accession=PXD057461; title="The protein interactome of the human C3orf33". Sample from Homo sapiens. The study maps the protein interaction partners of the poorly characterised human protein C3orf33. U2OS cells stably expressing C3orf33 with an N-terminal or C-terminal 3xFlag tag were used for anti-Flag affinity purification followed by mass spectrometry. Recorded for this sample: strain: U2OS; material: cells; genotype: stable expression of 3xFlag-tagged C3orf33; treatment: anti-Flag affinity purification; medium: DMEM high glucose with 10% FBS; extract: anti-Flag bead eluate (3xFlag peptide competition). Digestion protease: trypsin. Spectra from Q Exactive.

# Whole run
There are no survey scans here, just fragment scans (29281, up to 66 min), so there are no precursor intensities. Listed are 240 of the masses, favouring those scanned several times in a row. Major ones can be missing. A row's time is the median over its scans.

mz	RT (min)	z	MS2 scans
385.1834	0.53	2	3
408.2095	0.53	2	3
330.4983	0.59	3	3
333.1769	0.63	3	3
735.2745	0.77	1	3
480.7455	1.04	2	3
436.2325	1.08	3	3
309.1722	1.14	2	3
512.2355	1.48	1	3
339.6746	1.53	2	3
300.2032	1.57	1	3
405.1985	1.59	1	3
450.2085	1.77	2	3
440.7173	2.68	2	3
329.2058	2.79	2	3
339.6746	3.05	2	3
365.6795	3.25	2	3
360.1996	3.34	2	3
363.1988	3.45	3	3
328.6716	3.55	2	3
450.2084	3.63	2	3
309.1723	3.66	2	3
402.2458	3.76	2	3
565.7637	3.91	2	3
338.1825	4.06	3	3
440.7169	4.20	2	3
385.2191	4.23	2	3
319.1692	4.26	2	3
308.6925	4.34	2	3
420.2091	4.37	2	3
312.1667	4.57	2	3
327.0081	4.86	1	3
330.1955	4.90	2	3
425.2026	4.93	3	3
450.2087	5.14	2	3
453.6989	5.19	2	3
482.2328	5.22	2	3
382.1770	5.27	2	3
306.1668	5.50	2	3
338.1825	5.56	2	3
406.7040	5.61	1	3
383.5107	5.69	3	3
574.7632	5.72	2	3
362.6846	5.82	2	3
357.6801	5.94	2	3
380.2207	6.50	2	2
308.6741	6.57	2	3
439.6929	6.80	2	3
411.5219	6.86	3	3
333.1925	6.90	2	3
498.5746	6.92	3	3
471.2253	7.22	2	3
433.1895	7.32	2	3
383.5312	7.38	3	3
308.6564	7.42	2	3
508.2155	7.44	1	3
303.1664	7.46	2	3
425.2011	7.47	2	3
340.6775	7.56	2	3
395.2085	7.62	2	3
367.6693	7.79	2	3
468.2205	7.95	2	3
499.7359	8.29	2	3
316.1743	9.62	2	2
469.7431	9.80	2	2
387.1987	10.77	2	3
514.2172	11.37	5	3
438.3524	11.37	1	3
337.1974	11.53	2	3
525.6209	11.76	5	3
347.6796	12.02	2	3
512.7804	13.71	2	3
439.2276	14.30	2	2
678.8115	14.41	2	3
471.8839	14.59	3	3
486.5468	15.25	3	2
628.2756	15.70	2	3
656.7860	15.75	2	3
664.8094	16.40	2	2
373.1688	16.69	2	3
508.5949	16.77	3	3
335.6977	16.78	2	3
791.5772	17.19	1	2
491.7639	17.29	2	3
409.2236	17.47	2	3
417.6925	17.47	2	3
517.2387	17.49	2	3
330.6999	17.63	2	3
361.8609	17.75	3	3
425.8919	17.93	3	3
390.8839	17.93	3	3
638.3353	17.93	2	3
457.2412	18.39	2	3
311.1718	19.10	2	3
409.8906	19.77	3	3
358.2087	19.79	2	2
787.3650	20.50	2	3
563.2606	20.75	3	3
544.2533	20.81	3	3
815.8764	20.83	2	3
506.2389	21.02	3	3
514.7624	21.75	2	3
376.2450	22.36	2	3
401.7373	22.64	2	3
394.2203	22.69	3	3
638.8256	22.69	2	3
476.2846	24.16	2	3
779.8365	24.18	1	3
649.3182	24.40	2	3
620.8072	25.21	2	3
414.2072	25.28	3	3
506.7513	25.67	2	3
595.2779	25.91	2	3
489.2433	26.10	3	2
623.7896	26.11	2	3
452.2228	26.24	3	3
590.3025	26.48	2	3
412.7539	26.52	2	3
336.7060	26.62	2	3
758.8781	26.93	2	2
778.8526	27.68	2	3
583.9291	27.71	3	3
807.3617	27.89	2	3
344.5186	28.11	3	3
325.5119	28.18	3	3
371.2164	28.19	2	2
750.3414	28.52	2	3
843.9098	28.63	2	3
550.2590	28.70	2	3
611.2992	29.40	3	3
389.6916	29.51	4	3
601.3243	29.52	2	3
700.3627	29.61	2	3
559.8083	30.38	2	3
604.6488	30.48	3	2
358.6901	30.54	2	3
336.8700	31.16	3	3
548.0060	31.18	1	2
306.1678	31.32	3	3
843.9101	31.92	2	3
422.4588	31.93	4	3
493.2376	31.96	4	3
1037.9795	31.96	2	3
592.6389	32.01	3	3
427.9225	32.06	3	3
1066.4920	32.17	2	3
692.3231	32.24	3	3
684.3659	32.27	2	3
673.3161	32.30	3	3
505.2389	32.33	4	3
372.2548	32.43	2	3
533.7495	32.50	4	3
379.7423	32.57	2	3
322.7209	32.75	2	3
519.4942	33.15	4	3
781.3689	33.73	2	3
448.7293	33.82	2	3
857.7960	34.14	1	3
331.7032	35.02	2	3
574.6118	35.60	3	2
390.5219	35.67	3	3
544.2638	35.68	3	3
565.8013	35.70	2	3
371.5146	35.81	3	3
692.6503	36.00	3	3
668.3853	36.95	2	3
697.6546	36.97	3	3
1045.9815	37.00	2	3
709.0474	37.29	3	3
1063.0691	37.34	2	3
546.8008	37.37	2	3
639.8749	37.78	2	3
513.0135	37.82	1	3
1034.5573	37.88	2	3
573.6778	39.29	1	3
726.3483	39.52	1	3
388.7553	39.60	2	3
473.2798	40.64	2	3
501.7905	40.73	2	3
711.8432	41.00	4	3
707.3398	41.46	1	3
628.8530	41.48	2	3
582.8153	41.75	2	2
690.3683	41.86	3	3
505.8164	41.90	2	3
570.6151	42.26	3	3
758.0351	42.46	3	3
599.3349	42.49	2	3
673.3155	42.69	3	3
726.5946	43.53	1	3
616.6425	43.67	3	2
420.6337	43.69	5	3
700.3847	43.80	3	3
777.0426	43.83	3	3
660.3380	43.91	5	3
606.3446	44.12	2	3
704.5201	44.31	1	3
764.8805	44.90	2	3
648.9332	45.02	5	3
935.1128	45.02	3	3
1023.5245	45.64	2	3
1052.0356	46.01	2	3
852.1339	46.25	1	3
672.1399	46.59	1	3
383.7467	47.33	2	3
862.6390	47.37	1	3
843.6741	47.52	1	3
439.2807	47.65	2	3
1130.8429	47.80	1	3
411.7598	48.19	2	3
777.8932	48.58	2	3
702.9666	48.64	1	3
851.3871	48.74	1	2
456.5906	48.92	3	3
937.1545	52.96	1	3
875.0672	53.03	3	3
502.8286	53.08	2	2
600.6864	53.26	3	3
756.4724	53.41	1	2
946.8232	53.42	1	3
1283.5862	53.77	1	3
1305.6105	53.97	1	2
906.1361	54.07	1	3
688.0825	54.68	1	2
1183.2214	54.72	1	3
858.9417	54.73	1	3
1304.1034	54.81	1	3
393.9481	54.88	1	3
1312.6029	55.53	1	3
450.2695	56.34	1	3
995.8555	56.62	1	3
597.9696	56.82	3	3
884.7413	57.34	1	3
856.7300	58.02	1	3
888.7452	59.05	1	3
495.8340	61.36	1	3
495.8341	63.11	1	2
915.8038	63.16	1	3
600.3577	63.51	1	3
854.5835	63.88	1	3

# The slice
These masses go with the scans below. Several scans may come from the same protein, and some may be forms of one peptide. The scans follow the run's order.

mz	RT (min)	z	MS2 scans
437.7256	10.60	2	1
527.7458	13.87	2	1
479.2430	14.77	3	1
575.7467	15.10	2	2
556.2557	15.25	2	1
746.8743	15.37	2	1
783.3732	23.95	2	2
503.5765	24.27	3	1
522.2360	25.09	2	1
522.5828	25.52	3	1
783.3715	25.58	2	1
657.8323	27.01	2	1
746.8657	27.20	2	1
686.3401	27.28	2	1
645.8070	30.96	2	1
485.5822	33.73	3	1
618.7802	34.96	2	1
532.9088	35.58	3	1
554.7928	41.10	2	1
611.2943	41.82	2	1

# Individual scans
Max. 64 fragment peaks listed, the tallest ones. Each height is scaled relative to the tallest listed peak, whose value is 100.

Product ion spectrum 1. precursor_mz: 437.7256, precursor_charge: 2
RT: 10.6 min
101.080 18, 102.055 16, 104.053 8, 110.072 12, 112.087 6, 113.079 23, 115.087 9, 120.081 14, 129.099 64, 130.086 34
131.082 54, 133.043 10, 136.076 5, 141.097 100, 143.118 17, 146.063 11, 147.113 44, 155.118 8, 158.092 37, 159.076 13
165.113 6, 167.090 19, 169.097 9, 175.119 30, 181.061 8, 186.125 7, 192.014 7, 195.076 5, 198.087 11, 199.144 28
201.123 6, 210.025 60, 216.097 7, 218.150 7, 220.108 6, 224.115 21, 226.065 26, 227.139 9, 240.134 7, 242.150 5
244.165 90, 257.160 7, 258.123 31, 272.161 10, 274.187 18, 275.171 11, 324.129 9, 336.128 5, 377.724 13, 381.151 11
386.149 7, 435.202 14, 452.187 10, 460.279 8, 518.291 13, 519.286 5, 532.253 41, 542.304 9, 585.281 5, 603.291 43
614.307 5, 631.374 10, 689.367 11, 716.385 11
Ranking:
* (cam)-TIAPC(cam)QK	80%
Identified fragments:
130.086: y1-NH3
131.082: a1
133.043: Imm-C(cam)
147.113: y1
159.076: b1
244.165: a2
257.160: y2-H2O
272.161: b2
275.171: y2
386.149: PC(cam)Q internal
435.202: y3
532.253: y4
603.291: y5

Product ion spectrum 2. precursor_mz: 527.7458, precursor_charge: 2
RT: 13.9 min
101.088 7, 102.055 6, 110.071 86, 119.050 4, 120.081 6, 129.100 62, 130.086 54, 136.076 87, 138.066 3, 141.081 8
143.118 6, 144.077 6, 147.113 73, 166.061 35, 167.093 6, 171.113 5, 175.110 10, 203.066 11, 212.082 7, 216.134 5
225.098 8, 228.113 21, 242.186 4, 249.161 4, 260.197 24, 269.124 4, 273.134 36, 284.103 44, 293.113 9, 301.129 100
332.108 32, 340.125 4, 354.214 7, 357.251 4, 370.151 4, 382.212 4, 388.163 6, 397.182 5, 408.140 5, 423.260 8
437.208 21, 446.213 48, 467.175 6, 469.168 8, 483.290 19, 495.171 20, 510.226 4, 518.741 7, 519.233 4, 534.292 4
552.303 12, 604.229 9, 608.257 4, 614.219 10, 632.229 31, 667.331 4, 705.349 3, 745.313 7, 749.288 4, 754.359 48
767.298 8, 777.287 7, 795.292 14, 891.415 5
Ranking:
* YHSDEYIK	99%
Identified fragments:
102.055: Imm-E
110.071: Imm-H
130.086: y1-NH3
136.076: Imm-Y
147.113: y1
203.066: SD internal
225.098: HS internal
242.186: y2-H2O
260.197: y2
273.134: a2
293.113: EY internal
301.129: b2
332.108: SDE internal
340.125: HSD internal
370.151: b3-H2O
388.163: b3
408.140: DEY internal
423.260: y3
437.208: y7-H2O²⁺
446.213: y7²⁺
469.168: HSDE internal
495.171: SDEY internal
518.741: precursor-H2O²⁺
519.233: precursor-NH3²⁺
534.292: y4-H2O
552.303: y4
614.219: b5-H2O
632.229: b5
667.331: y5
754.359: y6
767.298: a6
777.287: b6-H2O
795.292: b6
891.415: y7

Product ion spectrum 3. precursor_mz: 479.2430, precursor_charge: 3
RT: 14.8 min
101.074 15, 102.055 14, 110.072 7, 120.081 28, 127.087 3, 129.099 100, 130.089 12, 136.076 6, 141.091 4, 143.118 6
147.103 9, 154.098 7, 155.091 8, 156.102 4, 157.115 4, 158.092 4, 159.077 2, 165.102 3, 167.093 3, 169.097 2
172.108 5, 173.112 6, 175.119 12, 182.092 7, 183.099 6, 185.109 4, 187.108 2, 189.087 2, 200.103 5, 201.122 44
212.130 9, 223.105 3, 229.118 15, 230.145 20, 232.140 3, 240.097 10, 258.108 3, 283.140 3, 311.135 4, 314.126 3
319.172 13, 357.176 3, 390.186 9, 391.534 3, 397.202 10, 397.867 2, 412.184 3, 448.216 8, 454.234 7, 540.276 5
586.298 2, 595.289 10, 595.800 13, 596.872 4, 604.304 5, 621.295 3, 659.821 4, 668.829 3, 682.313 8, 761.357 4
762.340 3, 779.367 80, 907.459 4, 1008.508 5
Ranking:
* VEQATKPSFESGR	99%
Identified fragments:
102.055: Imm-E
120.081: Imm-F
158.092: y1-NH3
172.108: QA-CO internal
175.119: y1
200.103: QA internal
201.122: a2
229.118: b2
232.140: y2
240.097: EQ-H2O internal
258.108: EQ internal
319.172: y3
357.176: b3
390.186: y7²⁺
448.216: y4
454.234: y8²⁺
540.276: y10²⁺
595.289: y5
604.304: y11²⁺
659.821: y12-H2O²⁺
668.829: y12²⁺
682.313: y6
761.357: y7-H2O
762.340: y7-NH3
779.367: y7
907.459: y8
1008.508: y9

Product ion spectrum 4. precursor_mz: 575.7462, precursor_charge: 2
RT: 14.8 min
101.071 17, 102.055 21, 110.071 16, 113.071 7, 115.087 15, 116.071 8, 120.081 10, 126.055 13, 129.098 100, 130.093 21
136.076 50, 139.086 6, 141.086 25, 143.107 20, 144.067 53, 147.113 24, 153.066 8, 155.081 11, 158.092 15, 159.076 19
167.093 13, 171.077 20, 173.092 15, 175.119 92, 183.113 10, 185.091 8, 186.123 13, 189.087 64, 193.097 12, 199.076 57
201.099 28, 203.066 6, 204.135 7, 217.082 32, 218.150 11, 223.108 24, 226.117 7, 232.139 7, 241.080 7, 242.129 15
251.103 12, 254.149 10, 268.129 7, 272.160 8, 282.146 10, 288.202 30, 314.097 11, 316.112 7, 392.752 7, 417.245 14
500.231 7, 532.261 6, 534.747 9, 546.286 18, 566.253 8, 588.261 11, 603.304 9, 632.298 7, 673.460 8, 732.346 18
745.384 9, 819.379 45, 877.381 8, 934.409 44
Ranking:
* DTDSE(cam)EEIR	60%
* DTDSEE(cam)EIR	10%
Too few site-determining ions to place the modification firmly.
Identified fragments, taking the likeliest candidate:
102.055: Imm-E
158.092: y1-NH3
175.119: y1
189.087: a2
217.082: b2
288.202: y2
314.097: b3-H2O
417.245: y3
546.286: y4
732.346: y5
819.379: y6
934.409: y7

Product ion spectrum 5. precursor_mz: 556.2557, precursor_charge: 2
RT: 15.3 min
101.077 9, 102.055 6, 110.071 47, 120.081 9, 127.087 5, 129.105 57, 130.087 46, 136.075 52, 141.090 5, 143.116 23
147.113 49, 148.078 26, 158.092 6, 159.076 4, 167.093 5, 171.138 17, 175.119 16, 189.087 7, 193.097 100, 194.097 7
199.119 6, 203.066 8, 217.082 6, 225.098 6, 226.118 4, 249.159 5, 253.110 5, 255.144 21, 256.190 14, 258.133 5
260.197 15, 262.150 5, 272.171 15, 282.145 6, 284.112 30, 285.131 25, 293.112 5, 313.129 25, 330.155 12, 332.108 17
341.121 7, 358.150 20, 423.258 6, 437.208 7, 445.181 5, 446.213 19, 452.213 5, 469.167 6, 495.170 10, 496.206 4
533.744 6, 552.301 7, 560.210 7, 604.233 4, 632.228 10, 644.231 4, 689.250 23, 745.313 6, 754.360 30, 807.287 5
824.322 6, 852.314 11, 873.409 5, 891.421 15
Relative to scan 2, this peptide measures about 57.02 Da heavier. Recurring here: that scan's y1, y2, y3, y4, y6, y7 and y7²⁺. Shifted by that mass: scan 2's b2 to 358.150, b3 to 445.181, b5 to 689.250, b6 to 852.314.
Ranking:
* (cam)-YHSDEYIK	90%
Identified fragments:
102.055: Imm-E
110.071: Imm-H
130.087: y1-NH3
136.075: Imm-Y
147.113: y1
193.097: a1
203.066: SD internal
225.098: HS internal
260.197: y2
293.112: EY internal
330.155: a2
332.108: SDE internal
358.150: b2
423.258: y3
437.208: y7-H2O²⁺
445.181: b3
446.213: y7²⁺
469.167: HSDE internal
495.170: SDEY internal
552.301: y4
560.210: b4
689.250: b5
754.360: y6
824.322: a6
852.314: b6
873.409: y7-H2O
891.421: y7

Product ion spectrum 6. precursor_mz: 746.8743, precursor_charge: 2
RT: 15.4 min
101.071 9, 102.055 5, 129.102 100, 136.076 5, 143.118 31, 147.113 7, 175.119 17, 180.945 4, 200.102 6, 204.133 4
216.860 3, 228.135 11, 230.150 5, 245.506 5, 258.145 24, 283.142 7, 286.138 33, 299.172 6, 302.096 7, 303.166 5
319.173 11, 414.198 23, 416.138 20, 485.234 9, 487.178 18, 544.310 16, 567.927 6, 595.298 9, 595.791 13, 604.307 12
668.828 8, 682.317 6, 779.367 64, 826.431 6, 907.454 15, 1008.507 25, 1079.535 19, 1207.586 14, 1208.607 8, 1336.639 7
Relative to scan 3, this peptide measures about 57.03 Da heavier. Shared peaks include scan 3's y1, y3, y6, y7, y8, y9, y11²⁺ and y12²⁺. Moved by the same mass: scan 3's b2 to 286.138, b3 to 414.198.
Ranking:
* (cam)-VEQATKPSFESGR	85%
Identified fragments:
101.071: Imm-Q
102.055: Imm-E
129.102: a1
175.119: y1
200.102: QA internal
230.150: TK internal
258.145: a2
286.138: b2
319.173: y3
414.198: b3
485.234: b4
595.298: y11-H2O²⁺
595.791: y11-NH3²⁺
604.307: y11²⁺
668.828: y12²⁺
682.317: y6
779.367: y7
907.454: y8
1008.507: y9
1079.535: y10
1207.586: y11
1336.639: y12

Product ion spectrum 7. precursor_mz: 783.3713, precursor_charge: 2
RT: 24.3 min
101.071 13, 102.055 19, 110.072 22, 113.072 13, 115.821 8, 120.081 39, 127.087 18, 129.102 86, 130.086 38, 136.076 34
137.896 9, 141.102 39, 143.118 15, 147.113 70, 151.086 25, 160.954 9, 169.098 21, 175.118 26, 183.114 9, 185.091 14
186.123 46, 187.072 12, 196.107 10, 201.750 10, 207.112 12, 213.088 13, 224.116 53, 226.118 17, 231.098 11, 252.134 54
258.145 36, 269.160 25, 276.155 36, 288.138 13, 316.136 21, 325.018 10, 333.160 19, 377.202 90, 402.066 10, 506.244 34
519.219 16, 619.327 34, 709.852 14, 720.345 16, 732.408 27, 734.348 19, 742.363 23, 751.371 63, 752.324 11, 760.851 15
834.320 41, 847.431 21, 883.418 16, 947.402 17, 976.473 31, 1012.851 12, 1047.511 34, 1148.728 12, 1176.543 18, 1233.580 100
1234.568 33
Ranking:
* (cam)-M(ox)KGEAEDILETEK	35%
* M(ox)K(cam)GEAEDILETEK	35%
Too few site-determining ions to place the modification firmly.
Identified fragments, taking the likeliest candidate:
102.055: Imm-E
129.102: y1-H2O
130.086: y1-NH3
147.113: y1
186.123: KG internal
187.072: GE internal
231.098: ET internal
258.145: y2-H2O
269.160: b2-CH4SO
276.155: y2
316.136: b2-NH3
333.160: b2
377.202: y3
506.244: y4
519.219: b4
619.327: y5
732.408: y6
751.371: precursor-CH4SO²⁺
834.320: b7
847.431: y7
947.402: b8
976.473: y8
1047.511: y9
1176.543: y10
1233.580: y11

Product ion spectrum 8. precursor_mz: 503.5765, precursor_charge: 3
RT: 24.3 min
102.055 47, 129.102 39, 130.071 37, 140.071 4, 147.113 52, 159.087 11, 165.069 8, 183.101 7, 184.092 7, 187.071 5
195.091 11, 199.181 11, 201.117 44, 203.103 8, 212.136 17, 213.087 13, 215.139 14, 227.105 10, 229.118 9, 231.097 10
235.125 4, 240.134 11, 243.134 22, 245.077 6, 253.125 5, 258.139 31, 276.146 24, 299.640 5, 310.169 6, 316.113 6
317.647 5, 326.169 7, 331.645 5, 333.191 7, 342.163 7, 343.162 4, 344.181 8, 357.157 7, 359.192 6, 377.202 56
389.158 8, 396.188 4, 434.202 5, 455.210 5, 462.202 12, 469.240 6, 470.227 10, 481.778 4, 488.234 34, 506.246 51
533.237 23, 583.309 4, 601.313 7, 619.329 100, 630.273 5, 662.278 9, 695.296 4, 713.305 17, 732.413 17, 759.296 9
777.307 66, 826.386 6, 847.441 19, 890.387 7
Ranking:
* M(ox)KGEAEDILETEK	99%
Identified fragments:
102.055: Imm-E
129.102: y1-H2O
147.113: y1
187.071: GE internal
203.103: ET-CO internal
213.087: ET-H2O internal
215.139: LE-CO internal
229.118: DI internal
231.097: ET internal
243.134: LE internal
245.077: ED internal
310.169: y5²⁺
316.113: AED internal
326.169: LET-H2O internal
331.645: b6²⁺
344.181: LET internal
359.192: y3-H2O
377.202: y3
389.158: b7²⁺
462.202: b4
469.240: b5-CH4SO
488.234: y4-H2O
506.246: y4
533.237: b5
601.313: y5-H2O
619.329: y5
662.278: b6
713.305: b7-CH4SO
732.413: y6
759.296: b7-H2O
777.307: b7
847.441: y7
890.387: b8

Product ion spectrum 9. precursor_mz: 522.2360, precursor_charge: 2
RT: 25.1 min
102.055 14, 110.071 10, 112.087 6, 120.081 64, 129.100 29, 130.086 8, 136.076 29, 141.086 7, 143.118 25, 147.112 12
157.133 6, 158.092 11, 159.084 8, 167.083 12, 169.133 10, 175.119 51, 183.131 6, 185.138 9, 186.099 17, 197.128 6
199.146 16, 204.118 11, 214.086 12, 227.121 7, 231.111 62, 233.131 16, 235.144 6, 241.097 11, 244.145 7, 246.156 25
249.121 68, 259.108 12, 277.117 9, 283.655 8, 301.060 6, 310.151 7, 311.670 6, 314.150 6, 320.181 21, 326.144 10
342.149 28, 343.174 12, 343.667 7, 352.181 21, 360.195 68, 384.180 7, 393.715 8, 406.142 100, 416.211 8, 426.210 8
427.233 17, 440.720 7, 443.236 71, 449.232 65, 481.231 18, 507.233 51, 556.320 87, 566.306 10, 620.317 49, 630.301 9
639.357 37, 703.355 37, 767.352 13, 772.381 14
Ranking:
* EFM(ox)LM(ox)NAR	99%
Identified fragments:
102.055: a1
112.087: Imm-R-NH3
120.081: Imm-F
158.092: y1-NH3
175.119: y1
246.156: y2
249.121: a2
259.108: b2-H2O
277.117: b2
343.174: y3-NH3
352.181: y6-CH4SO²⁺
360.195: y3
384.180: y6²⁺
406.142: b3-H2O
443.236: y4-CH4SO
507.233: y4
556.320: y5-CH4SO
620.317: y5
703.355: y6-CH4SO
767.352: y6

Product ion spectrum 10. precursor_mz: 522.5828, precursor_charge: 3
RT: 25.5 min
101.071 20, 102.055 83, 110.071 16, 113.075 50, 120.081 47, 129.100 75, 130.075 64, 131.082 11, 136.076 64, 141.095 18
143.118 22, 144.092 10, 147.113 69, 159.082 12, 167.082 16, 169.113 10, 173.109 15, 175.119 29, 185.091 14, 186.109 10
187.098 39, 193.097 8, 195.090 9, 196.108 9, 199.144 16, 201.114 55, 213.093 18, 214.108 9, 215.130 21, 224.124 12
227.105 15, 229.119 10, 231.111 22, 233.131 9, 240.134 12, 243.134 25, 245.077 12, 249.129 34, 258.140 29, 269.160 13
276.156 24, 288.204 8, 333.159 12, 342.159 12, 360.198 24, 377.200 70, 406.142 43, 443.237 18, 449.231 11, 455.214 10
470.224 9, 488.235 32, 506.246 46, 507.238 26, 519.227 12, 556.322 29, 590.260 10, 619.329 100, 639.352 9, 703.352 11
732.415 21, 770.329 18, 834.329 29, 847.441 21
Compared with scan 8, this peptide measures about 57.02 Da heavier. Shared peaks include scan 8's y1, y3, y4, y5, y6 and y7. Moved by the same mass: that scan's b4 to 519.227, b5 to 590.260, b7 to 834.329.
Ranking:
* (cam)-M(ox)KGEAEDILETEK	55%
* M(ox)K(cam)GEAEDILETEK	10%
* M(ox)KGE(cam)AEDILETEK	10%
Too few site-determining ions to place the modification firmly.
Identified fragments, taking the likeliest candidate:
102.055: Imm-E
147.113: y1
167.082: b2²⁺
269.160: b2-CH4SO
276.156: y2
333.159: b2
377.200: y3
488.235: y4-H2O
506.246: y4
519.227: b4
590.260: b5
619.329: y5
732.415: y6
770.329: b7-CH4SO
834.329: b7
847.441: y7

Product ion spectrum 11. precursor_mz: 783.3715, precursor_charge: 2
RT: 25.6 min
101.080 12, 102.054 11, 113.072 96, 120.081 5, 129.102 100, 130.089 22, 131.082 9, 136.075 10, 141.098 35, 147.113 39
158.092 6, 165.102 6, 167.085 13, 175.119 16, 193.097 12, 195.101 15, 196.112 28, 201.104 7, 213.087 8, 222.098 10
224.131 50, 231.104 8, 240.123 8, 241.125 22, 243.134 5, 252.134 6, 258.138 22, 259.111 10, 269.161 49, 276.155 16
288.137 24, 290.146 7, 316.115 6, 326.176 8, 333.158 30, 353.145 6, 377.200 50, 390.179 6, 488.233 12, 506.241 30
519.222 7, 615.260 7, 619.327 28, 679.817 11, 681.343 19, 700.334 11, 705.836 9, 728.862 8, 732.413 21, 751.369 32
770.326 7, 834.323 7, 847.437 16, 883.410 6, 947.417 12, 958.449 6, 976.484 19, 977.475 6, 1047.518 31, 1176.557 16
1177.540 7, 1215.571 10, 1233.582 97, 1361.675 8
Compared with scan 8, the neutral mass is about 57.02 Da heavier. Recurring here: scan 8's y1, y3, y4, y5, y6 and y7. Shifted by that mass: scan 8's b4 to 519.222, b7 to 834.323, b8 to 947.417.
Ranking:
* (cam)-M(ox)KGEAEDILETEK	90%
Identified fragments:
102.054: Imm-E
129.102: y1-H2O
147.113: y1
243.134: LE internal
269.161: b2-CH4SO
276.155: y2
316.115: AED internal
333.158: b2
377.200: y3
390.179: b3
488.233: y4-H2O
506.241: y4
519.222: b4
619.327: y5
681.343: y12²⁺
732.413: y6
751.369: precursor-CH4SO²⁺
770.326: b7-CH4SO
834.323: b7
847.437: y7
883.410: b8-CH4SO
947.417: b8
976.484: y8
1047.518: y9
1176.557: y10
1215.571: y11-H2O
1233.582: y11
1361.675: y12

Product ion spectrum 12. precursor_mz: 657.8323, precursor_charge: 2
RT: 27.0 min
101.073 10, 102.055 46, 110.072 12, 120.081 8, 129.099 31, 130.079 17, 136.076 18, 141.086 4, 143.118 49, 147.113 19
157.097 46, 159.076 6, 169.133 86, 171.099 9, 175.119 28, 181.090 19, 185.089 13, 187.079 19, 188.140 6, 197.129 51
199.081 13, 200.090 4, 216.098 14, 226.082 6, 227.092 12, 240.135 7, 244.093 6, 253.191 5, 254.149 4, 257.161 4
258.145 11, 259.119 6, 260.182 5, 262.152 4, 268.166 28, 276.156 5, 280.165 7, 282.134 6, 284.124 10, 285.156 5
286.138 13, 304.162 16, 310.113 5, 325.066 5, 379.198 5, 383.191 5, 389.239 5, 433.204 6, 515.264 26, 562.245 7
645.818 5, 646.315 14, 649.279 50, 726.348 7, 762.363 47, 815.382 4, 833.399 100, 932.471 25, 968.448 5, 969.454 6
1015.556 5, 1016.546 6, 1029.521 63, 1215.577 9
Ranking:
* VGEPVALSEEER	99%
Identified fragments:
102.055: Imm-E
157.097: b2
169.133: PV-CO internal
175.119: y1
197.129: PV internal
258.145: a3
268.166: PVA internal
284.124: GEP internal
286.138: b3
304.162: y2
383.191: b4
433.204: y3
515.264: y9²⁺
562.245: y4
649.279: y5
762.363: y6
815.382: y7-H2O
833.399: y7
932.471: y8
1029.521: y9
1215.577: y11

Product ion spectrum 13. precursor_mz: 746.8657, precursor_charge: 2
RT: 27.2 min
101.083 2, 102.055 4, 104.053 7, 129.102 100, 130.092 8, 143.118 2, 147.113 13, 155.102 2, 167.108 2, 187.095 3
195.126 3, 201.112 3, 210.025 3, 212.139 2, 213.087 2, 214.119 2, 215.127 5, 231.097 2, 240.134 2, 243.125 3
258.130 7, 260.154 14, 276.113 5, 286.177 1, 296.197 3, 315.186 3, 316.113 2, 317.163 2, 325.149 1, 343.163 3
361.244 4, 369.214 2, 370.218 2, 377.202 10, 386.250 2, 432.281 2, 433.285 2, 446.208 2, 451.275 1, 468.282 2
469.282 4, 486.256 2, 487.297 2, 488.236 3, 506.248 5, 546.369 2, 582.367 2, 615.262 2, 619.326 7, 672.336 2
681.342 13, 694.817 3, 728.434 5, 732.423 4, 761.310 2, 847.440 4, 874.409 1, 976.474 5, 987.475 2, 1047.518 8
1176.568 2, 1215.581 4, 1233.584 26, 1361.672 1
Compared with scan 8, this peptide measures about 15.99 Da lighter. The peaks in common include scan 8's y1, y3, y4, y5, y6 and y7. Moved by the same mass: that scan's b4 to 446.208, b7 to 761.310, b8 to 874.409.
Ranking:
* MKGEAEDILETEK	99%
Identified fragments:
102.055: Imm-E
104.053: Imm-M
129.102: y1-H2O
147.113: y1
316.113: AED internal
317.163: b3
377.202: y3
446.208: b4
488.236: y4-H2O
506.248: y4
619.326: y5
672.336: y12-H2O²⁺
681.342: y12²⁺
732.423: y6
761.310: b7
847.440: y7
874.409: b8
976.474: y8
987.475: b9
1047.518: y9
1176.568: y10
1215.581: y11-H2O
1233.584: y11
1361.672: y12

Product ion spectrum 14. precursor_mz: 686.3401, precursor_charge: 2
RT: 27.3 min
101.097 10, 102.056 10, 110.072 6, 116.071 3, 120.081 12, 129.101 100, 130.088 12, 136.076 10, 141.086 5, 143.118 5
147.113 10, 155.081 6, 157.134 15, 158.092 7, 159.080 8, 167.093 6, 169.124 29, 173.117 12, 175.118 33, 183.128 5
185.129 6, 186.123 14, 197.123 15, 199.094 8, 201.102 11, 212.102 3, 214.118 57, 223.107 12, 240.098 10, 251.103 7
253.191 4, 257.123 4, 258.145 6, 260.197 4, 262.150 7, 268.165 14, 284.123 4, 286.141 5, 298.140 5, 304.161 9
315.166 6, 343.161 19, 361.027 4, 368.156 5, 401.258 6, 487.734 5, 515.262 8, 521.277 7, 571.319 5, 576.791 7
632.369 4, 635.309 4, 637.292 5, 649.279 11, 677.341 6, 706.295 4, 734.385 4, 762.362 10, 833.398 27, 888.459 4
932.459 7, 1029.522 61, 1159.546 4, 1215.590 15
Relative to scan 12, this peptide measures about 57.02 Da heavier. Recurring here: that scan's y2, y5, y6, y7, y8, y9, y9²⁺ and y11. Moved by the same mass: that scan's b2 to 214.118, b3 to 343.161.
Ranking:
* (cam)-VGEPVALSEEER	85%
Identified fragments:
102.056: Imm-E
129.101: a1
157.134: AL-CO internal
158.092: y1-NH3
175.118: y1
185.129: AL internal
186.123: a2
214.118: b2
268.165: PVA internal
284.123: GEP internal
304.161: y2
315.166: a3
343.161: b3
515.262: y9²⁺
521.277: b5-H2O
649.279: y5
677.341: precursor-H2O²⁺
762.362: y6
833.398: y7
932.459: y8
1029.522: y9
1215.590: y11

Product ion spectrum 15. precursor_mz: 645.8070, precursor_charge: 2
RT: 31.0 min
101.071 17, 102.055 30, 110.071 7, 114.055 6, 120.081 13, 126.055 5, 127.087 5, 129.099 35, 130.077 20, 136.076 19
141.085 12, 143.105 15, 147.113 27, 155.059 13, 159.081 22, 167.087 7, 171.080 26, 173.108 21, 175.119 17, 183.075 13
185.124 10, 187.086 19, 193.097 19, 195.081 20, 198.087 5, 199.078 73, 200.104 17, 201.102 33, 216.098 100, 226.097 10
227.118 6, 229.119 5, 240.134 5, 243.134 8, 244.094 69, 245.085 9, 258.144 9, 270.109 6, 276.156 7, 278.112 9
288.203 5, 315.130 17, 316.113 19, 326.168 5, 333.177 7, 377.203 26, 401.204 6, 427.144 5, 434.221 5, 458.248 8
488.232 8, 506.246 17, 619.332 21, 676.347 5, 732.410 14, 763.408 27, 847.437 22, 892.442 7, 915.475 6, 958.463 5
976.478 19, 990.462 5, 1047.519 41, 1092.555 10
Compared with scan 13, this peptide measures about 202.12 Da lighter. Recurring here: that scan's y1, y3, y4, y5, y6, y7, y8 and y9. Shifted by that mass: scan 13's b4 to 244.094 (b2 here).
Ranking:
* (cam)-GEAEDILETEK	50%
* GE(cam)AEDILETEK	20%
Too few site-determining ions to place the modification firmly.
Identified fragments, taking the likeliest candidate:
102.055: Imm-E
147.113: y1
216.098: a2
244.094: b2
258.144: y2-H2O
276.156: y2
315.130: b3
316.113: AED internal
377.203: y3
488.232: y4-H2O
506.246: y4
619.332: y5
732.410: y6
847.437: y7
958.463: y8-H2O
976.478: y8
1047.519: y9

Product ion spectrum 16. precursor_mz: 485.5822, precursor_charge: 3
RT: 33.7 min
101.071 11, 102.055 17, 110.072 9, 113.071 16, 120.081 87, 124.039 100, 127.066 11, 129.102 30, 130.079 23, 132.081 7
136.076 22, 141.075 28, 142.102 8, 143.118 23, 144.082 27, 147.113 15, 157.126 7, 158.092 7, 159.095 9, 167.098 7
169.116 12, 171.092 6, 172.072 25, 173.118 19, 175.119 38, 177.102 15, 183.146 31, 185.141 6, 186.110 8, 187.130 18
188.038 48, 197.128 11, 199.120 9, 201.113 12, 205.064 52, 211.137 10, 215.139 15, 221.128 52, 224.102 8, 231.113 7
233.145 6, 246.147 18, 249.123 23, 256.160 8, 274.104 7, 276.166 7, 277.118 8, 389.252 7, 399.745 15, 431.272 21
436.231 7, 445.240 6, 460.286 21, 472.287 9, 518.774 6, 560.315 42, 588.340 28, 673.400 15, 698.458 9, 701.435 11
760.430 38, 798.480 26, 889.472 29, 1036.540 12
Ranking:
* GM(ox)ITFESIEK(cam)AR	70%
Identified fragments:
102.055: Imm-E
120.081: Imm-F
158.092: y1-NH3
175.119: y1
205.064: b2
431.272: y3
436.231: y7-H2O²⁺
445.240: y7²⁺
518.774: y8²⁺
560.315: y4
673.400: y5
760.430: y6
889.472: y7
1036.540: y8

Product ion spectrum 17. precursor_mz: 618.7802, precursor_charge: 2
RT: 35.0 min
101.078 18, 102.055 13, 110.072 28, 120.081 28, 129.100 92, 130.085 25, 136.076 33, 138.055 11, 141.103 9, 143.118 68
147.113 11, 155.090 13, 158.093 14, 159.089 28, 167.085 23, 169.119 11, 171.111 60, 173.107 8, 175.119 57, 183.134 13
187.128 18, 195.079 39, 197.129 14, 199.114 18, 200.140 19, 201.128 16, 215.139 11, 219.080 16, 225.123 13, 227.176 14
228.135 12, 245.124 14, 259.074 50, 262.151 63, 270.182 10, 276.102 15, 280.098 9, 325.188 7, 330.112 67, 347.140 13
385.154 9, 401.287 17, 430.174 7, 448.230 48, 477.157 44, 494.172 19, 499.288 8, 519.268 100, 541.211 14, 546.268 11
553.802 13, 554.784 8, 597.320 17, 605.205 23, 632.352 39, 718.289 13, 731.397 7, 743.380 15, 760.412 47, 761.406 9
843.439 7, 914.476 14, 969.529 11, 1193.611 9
Ranking:
* (pyro)-QM(ox)AM(ox)QIAWSR	99%
Identified fragments:
158.093: y1-NH3
159.089: Imm-W
175.119: y1
245.124: y2-NH3
259.074: b2
262.151: y2
330.112: b3
347.140: AM(ox)Q internal
448.230: y3
494.172: M(ox)AM(ox)Q internal
519.268: y4
541.211: b5-CH4SO
605.205: b5
632.352: y5
718.289: b6
743.380: y6-NH3
760.412: y6

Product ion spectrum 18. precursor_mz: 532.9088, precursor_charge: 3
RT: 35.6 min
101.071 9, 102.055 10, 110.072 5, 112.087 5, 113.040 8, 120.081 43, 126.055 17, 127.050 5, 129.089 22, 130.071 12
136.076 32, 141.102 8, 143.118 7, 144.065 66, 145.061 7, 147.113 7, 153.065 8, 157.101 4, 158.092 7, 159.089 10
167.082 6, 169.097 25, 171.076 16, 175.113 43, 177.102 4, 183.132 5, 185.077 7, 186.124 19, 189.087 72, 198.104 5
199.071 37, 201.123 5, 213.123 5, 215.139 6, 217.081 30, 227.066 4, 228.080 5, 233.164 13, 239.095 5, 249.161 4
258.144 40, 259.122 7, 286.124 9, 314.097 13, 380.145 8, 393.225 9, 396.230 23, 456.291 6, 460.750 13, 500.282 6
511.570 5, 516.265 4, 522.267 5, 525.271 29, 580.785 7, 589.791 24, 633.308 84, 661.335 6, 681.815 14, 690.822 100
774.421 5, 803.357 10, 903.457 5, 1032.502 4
Ranking:
* DTDSEEEIREAFR	99%
Identified fragments:
102.055: Imm-E
112.087: Imm-R-NH3
120.081: Imm-F
158.092: y1-NH3
189.087: a2
199.071: b2-H2O
217.081: b2
314.097: b3-H2O
393.225: y3
396.230: y6²⁺
460.750: y7²⁺
516.265: y8-H2O²⁺
522.267: y4
525.271: y8²⁺
580.785: y9-H2O²⁺
589.791: y9²⁺
633.308: y10²⁺
661.335: y5-NH3
681.815: y11-H2O²⁺
690.822: y11²⁺
774.421: y6-NH3
1032.502: y8-NH3

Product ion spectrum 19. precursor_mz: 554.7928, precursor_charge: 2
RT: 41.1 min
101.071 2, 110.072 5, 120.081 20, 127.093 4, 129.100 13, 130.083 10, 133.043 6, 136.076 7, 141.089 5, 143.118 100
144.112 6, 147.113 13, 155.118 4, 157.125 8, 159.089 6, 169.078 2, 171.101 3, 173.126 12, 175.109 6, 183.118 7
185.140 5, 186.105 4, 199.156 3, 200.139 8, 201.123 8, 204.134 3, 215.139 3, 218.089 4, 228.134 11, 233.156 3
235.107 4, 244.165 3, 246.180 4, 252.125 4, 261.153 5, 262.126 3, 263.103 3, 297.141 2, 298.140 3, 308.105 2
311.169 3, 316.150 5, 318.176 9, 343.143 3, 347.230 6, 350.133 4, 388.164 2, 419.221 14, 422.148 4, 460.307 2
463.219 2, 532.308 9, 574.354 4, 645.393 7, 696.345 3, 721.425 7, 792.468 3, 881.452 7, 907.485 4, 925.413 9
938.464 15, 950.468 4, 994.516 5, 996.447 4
Ranking:
* (cam)-LGC(cam)FNLTVK	70%
Identified fragments:
120.081: Imm-F
129.100: y1-H2O
133.043: Imm-C(cam)
143.118: a1
147.113: y1
173.126: TV-CO internal
200.139: a2
201.123: TV internal
215.139: LT internal
228.134: b2
246.180: y2
308.105: C(cam)F internal
347.230: y3
388.164: b3
422.148: C(cam)FN internal
460.307: y4
574.354: y5
721.425: y6
881.452: y7

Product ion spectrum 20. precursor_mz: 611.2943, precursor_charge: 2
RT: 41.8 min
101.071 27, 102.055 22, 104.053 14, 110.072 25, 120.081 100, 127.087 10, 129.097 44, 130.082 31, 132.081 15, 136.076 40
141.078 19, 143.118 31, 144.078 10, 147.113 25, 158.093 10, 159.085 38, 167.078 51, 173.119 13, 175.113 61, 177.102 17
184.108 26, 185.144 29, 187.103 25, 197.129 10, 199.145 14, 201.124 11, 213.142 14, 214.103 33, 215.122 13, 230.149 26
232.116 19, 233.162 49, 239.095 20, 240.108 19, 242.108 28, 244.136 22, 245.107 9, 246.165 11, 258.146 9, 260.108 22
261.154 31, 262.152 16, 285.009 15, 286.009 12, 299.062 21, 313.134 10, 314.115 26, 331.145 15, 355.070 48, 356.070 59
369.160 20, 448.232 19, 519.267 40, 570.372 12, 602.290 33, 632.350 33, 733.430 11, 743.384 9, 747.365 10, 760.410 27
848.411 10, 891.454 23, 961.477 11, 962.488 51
Compared with scan 17, this peptide measures about 14.97 Da lighter. Shared peaks include that scan's y2, y3, y4, y5 and y6.
Ranking:
* QMAMQIAWSR	99%
Identified fragments:
101.071: a1
104.053: Imm-M
158.093: y1-NH3
232.116: a2
244.136: y2-H2O
260.108: b2
262.152: y2
313.134: b3-H2O
314.115: b3-NH3
331.145: b3
448.232: y3
519.267: y4
602.290: precursor-H2O²⁺
632.350: y5
743.384: y6-NH3
760.410: y6
891.454: y7
962.488: y8

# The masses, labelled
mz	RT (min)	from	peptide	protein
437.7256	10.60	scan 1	(cam)-TIAPC(cam)QK (uncertain)	HSPA9, if the peptide is right
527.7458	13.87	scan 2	YHSDEYIK	HDAC2
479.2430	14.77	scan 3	VEQATKPSFESGR	RBMX
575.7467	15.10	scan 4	DTDSE(cam)EEIR (uncertain)	CALM1, if the peptide is right
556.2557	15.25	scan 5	(cam)-YHSDEYIK	HDAC2
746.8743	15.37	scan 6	(cam)-VEQATKPSFESGR	RBMX
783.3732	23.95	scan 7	(cam)-M(ox)KGEAEDILETEK (only a guess)	PLGRKT, if the peptide is right
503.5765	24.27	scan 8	M(ox)KGEAEDILETEK	PLGRKT
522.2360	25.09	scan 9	EFM(ox)LM(ox)NAR	PLGRKT
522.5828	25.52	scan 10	(cam)-M(ox)KGEAEDILETEK (uncertain)	PLGRKT, if the peptide is right
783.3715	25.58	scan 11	(cam)-M(ox)KGEAEDILETEK	PLGRKT
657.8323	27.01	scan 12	VGEPVALSEEER	SF3B2
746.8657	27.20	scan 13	MKGEAEDILETEK	PLGRKT
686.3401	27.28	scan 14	(cam)-VGEPVALSEEER	SF3B2
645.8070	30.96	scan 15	(cam)-GEAEDILETEK (uncertain)	PLGRKT, if the peptide is right
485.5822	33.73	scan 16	GM(ox)ITFESIEK(cam)AR (uncertain)	PLGRKT, if the peptide is right
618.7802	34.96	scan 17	(pyro)-QM(ox)AM(ox)QIAWSR	PLGRKT
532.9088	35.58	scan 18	DTDSEEEIREAFR	CALM1
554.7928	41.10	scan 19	(cam)-LGC(cam)FNLTVK (uncertain)	HDAC2, if the peptide is right
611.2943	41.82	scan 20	QMAMQIAWSR	PLGRKT

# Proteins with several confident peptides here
- Scans 8, 9, 11, 13, 17 and 20: 3 peptides of Plasminogen receptor (KT) (PLGRKT, Q9HBL7). These scans cover residues 18-25, 42-51 and 106-118 of its 147 residues. Scans 7, 10, 15 and 16 may belong here too.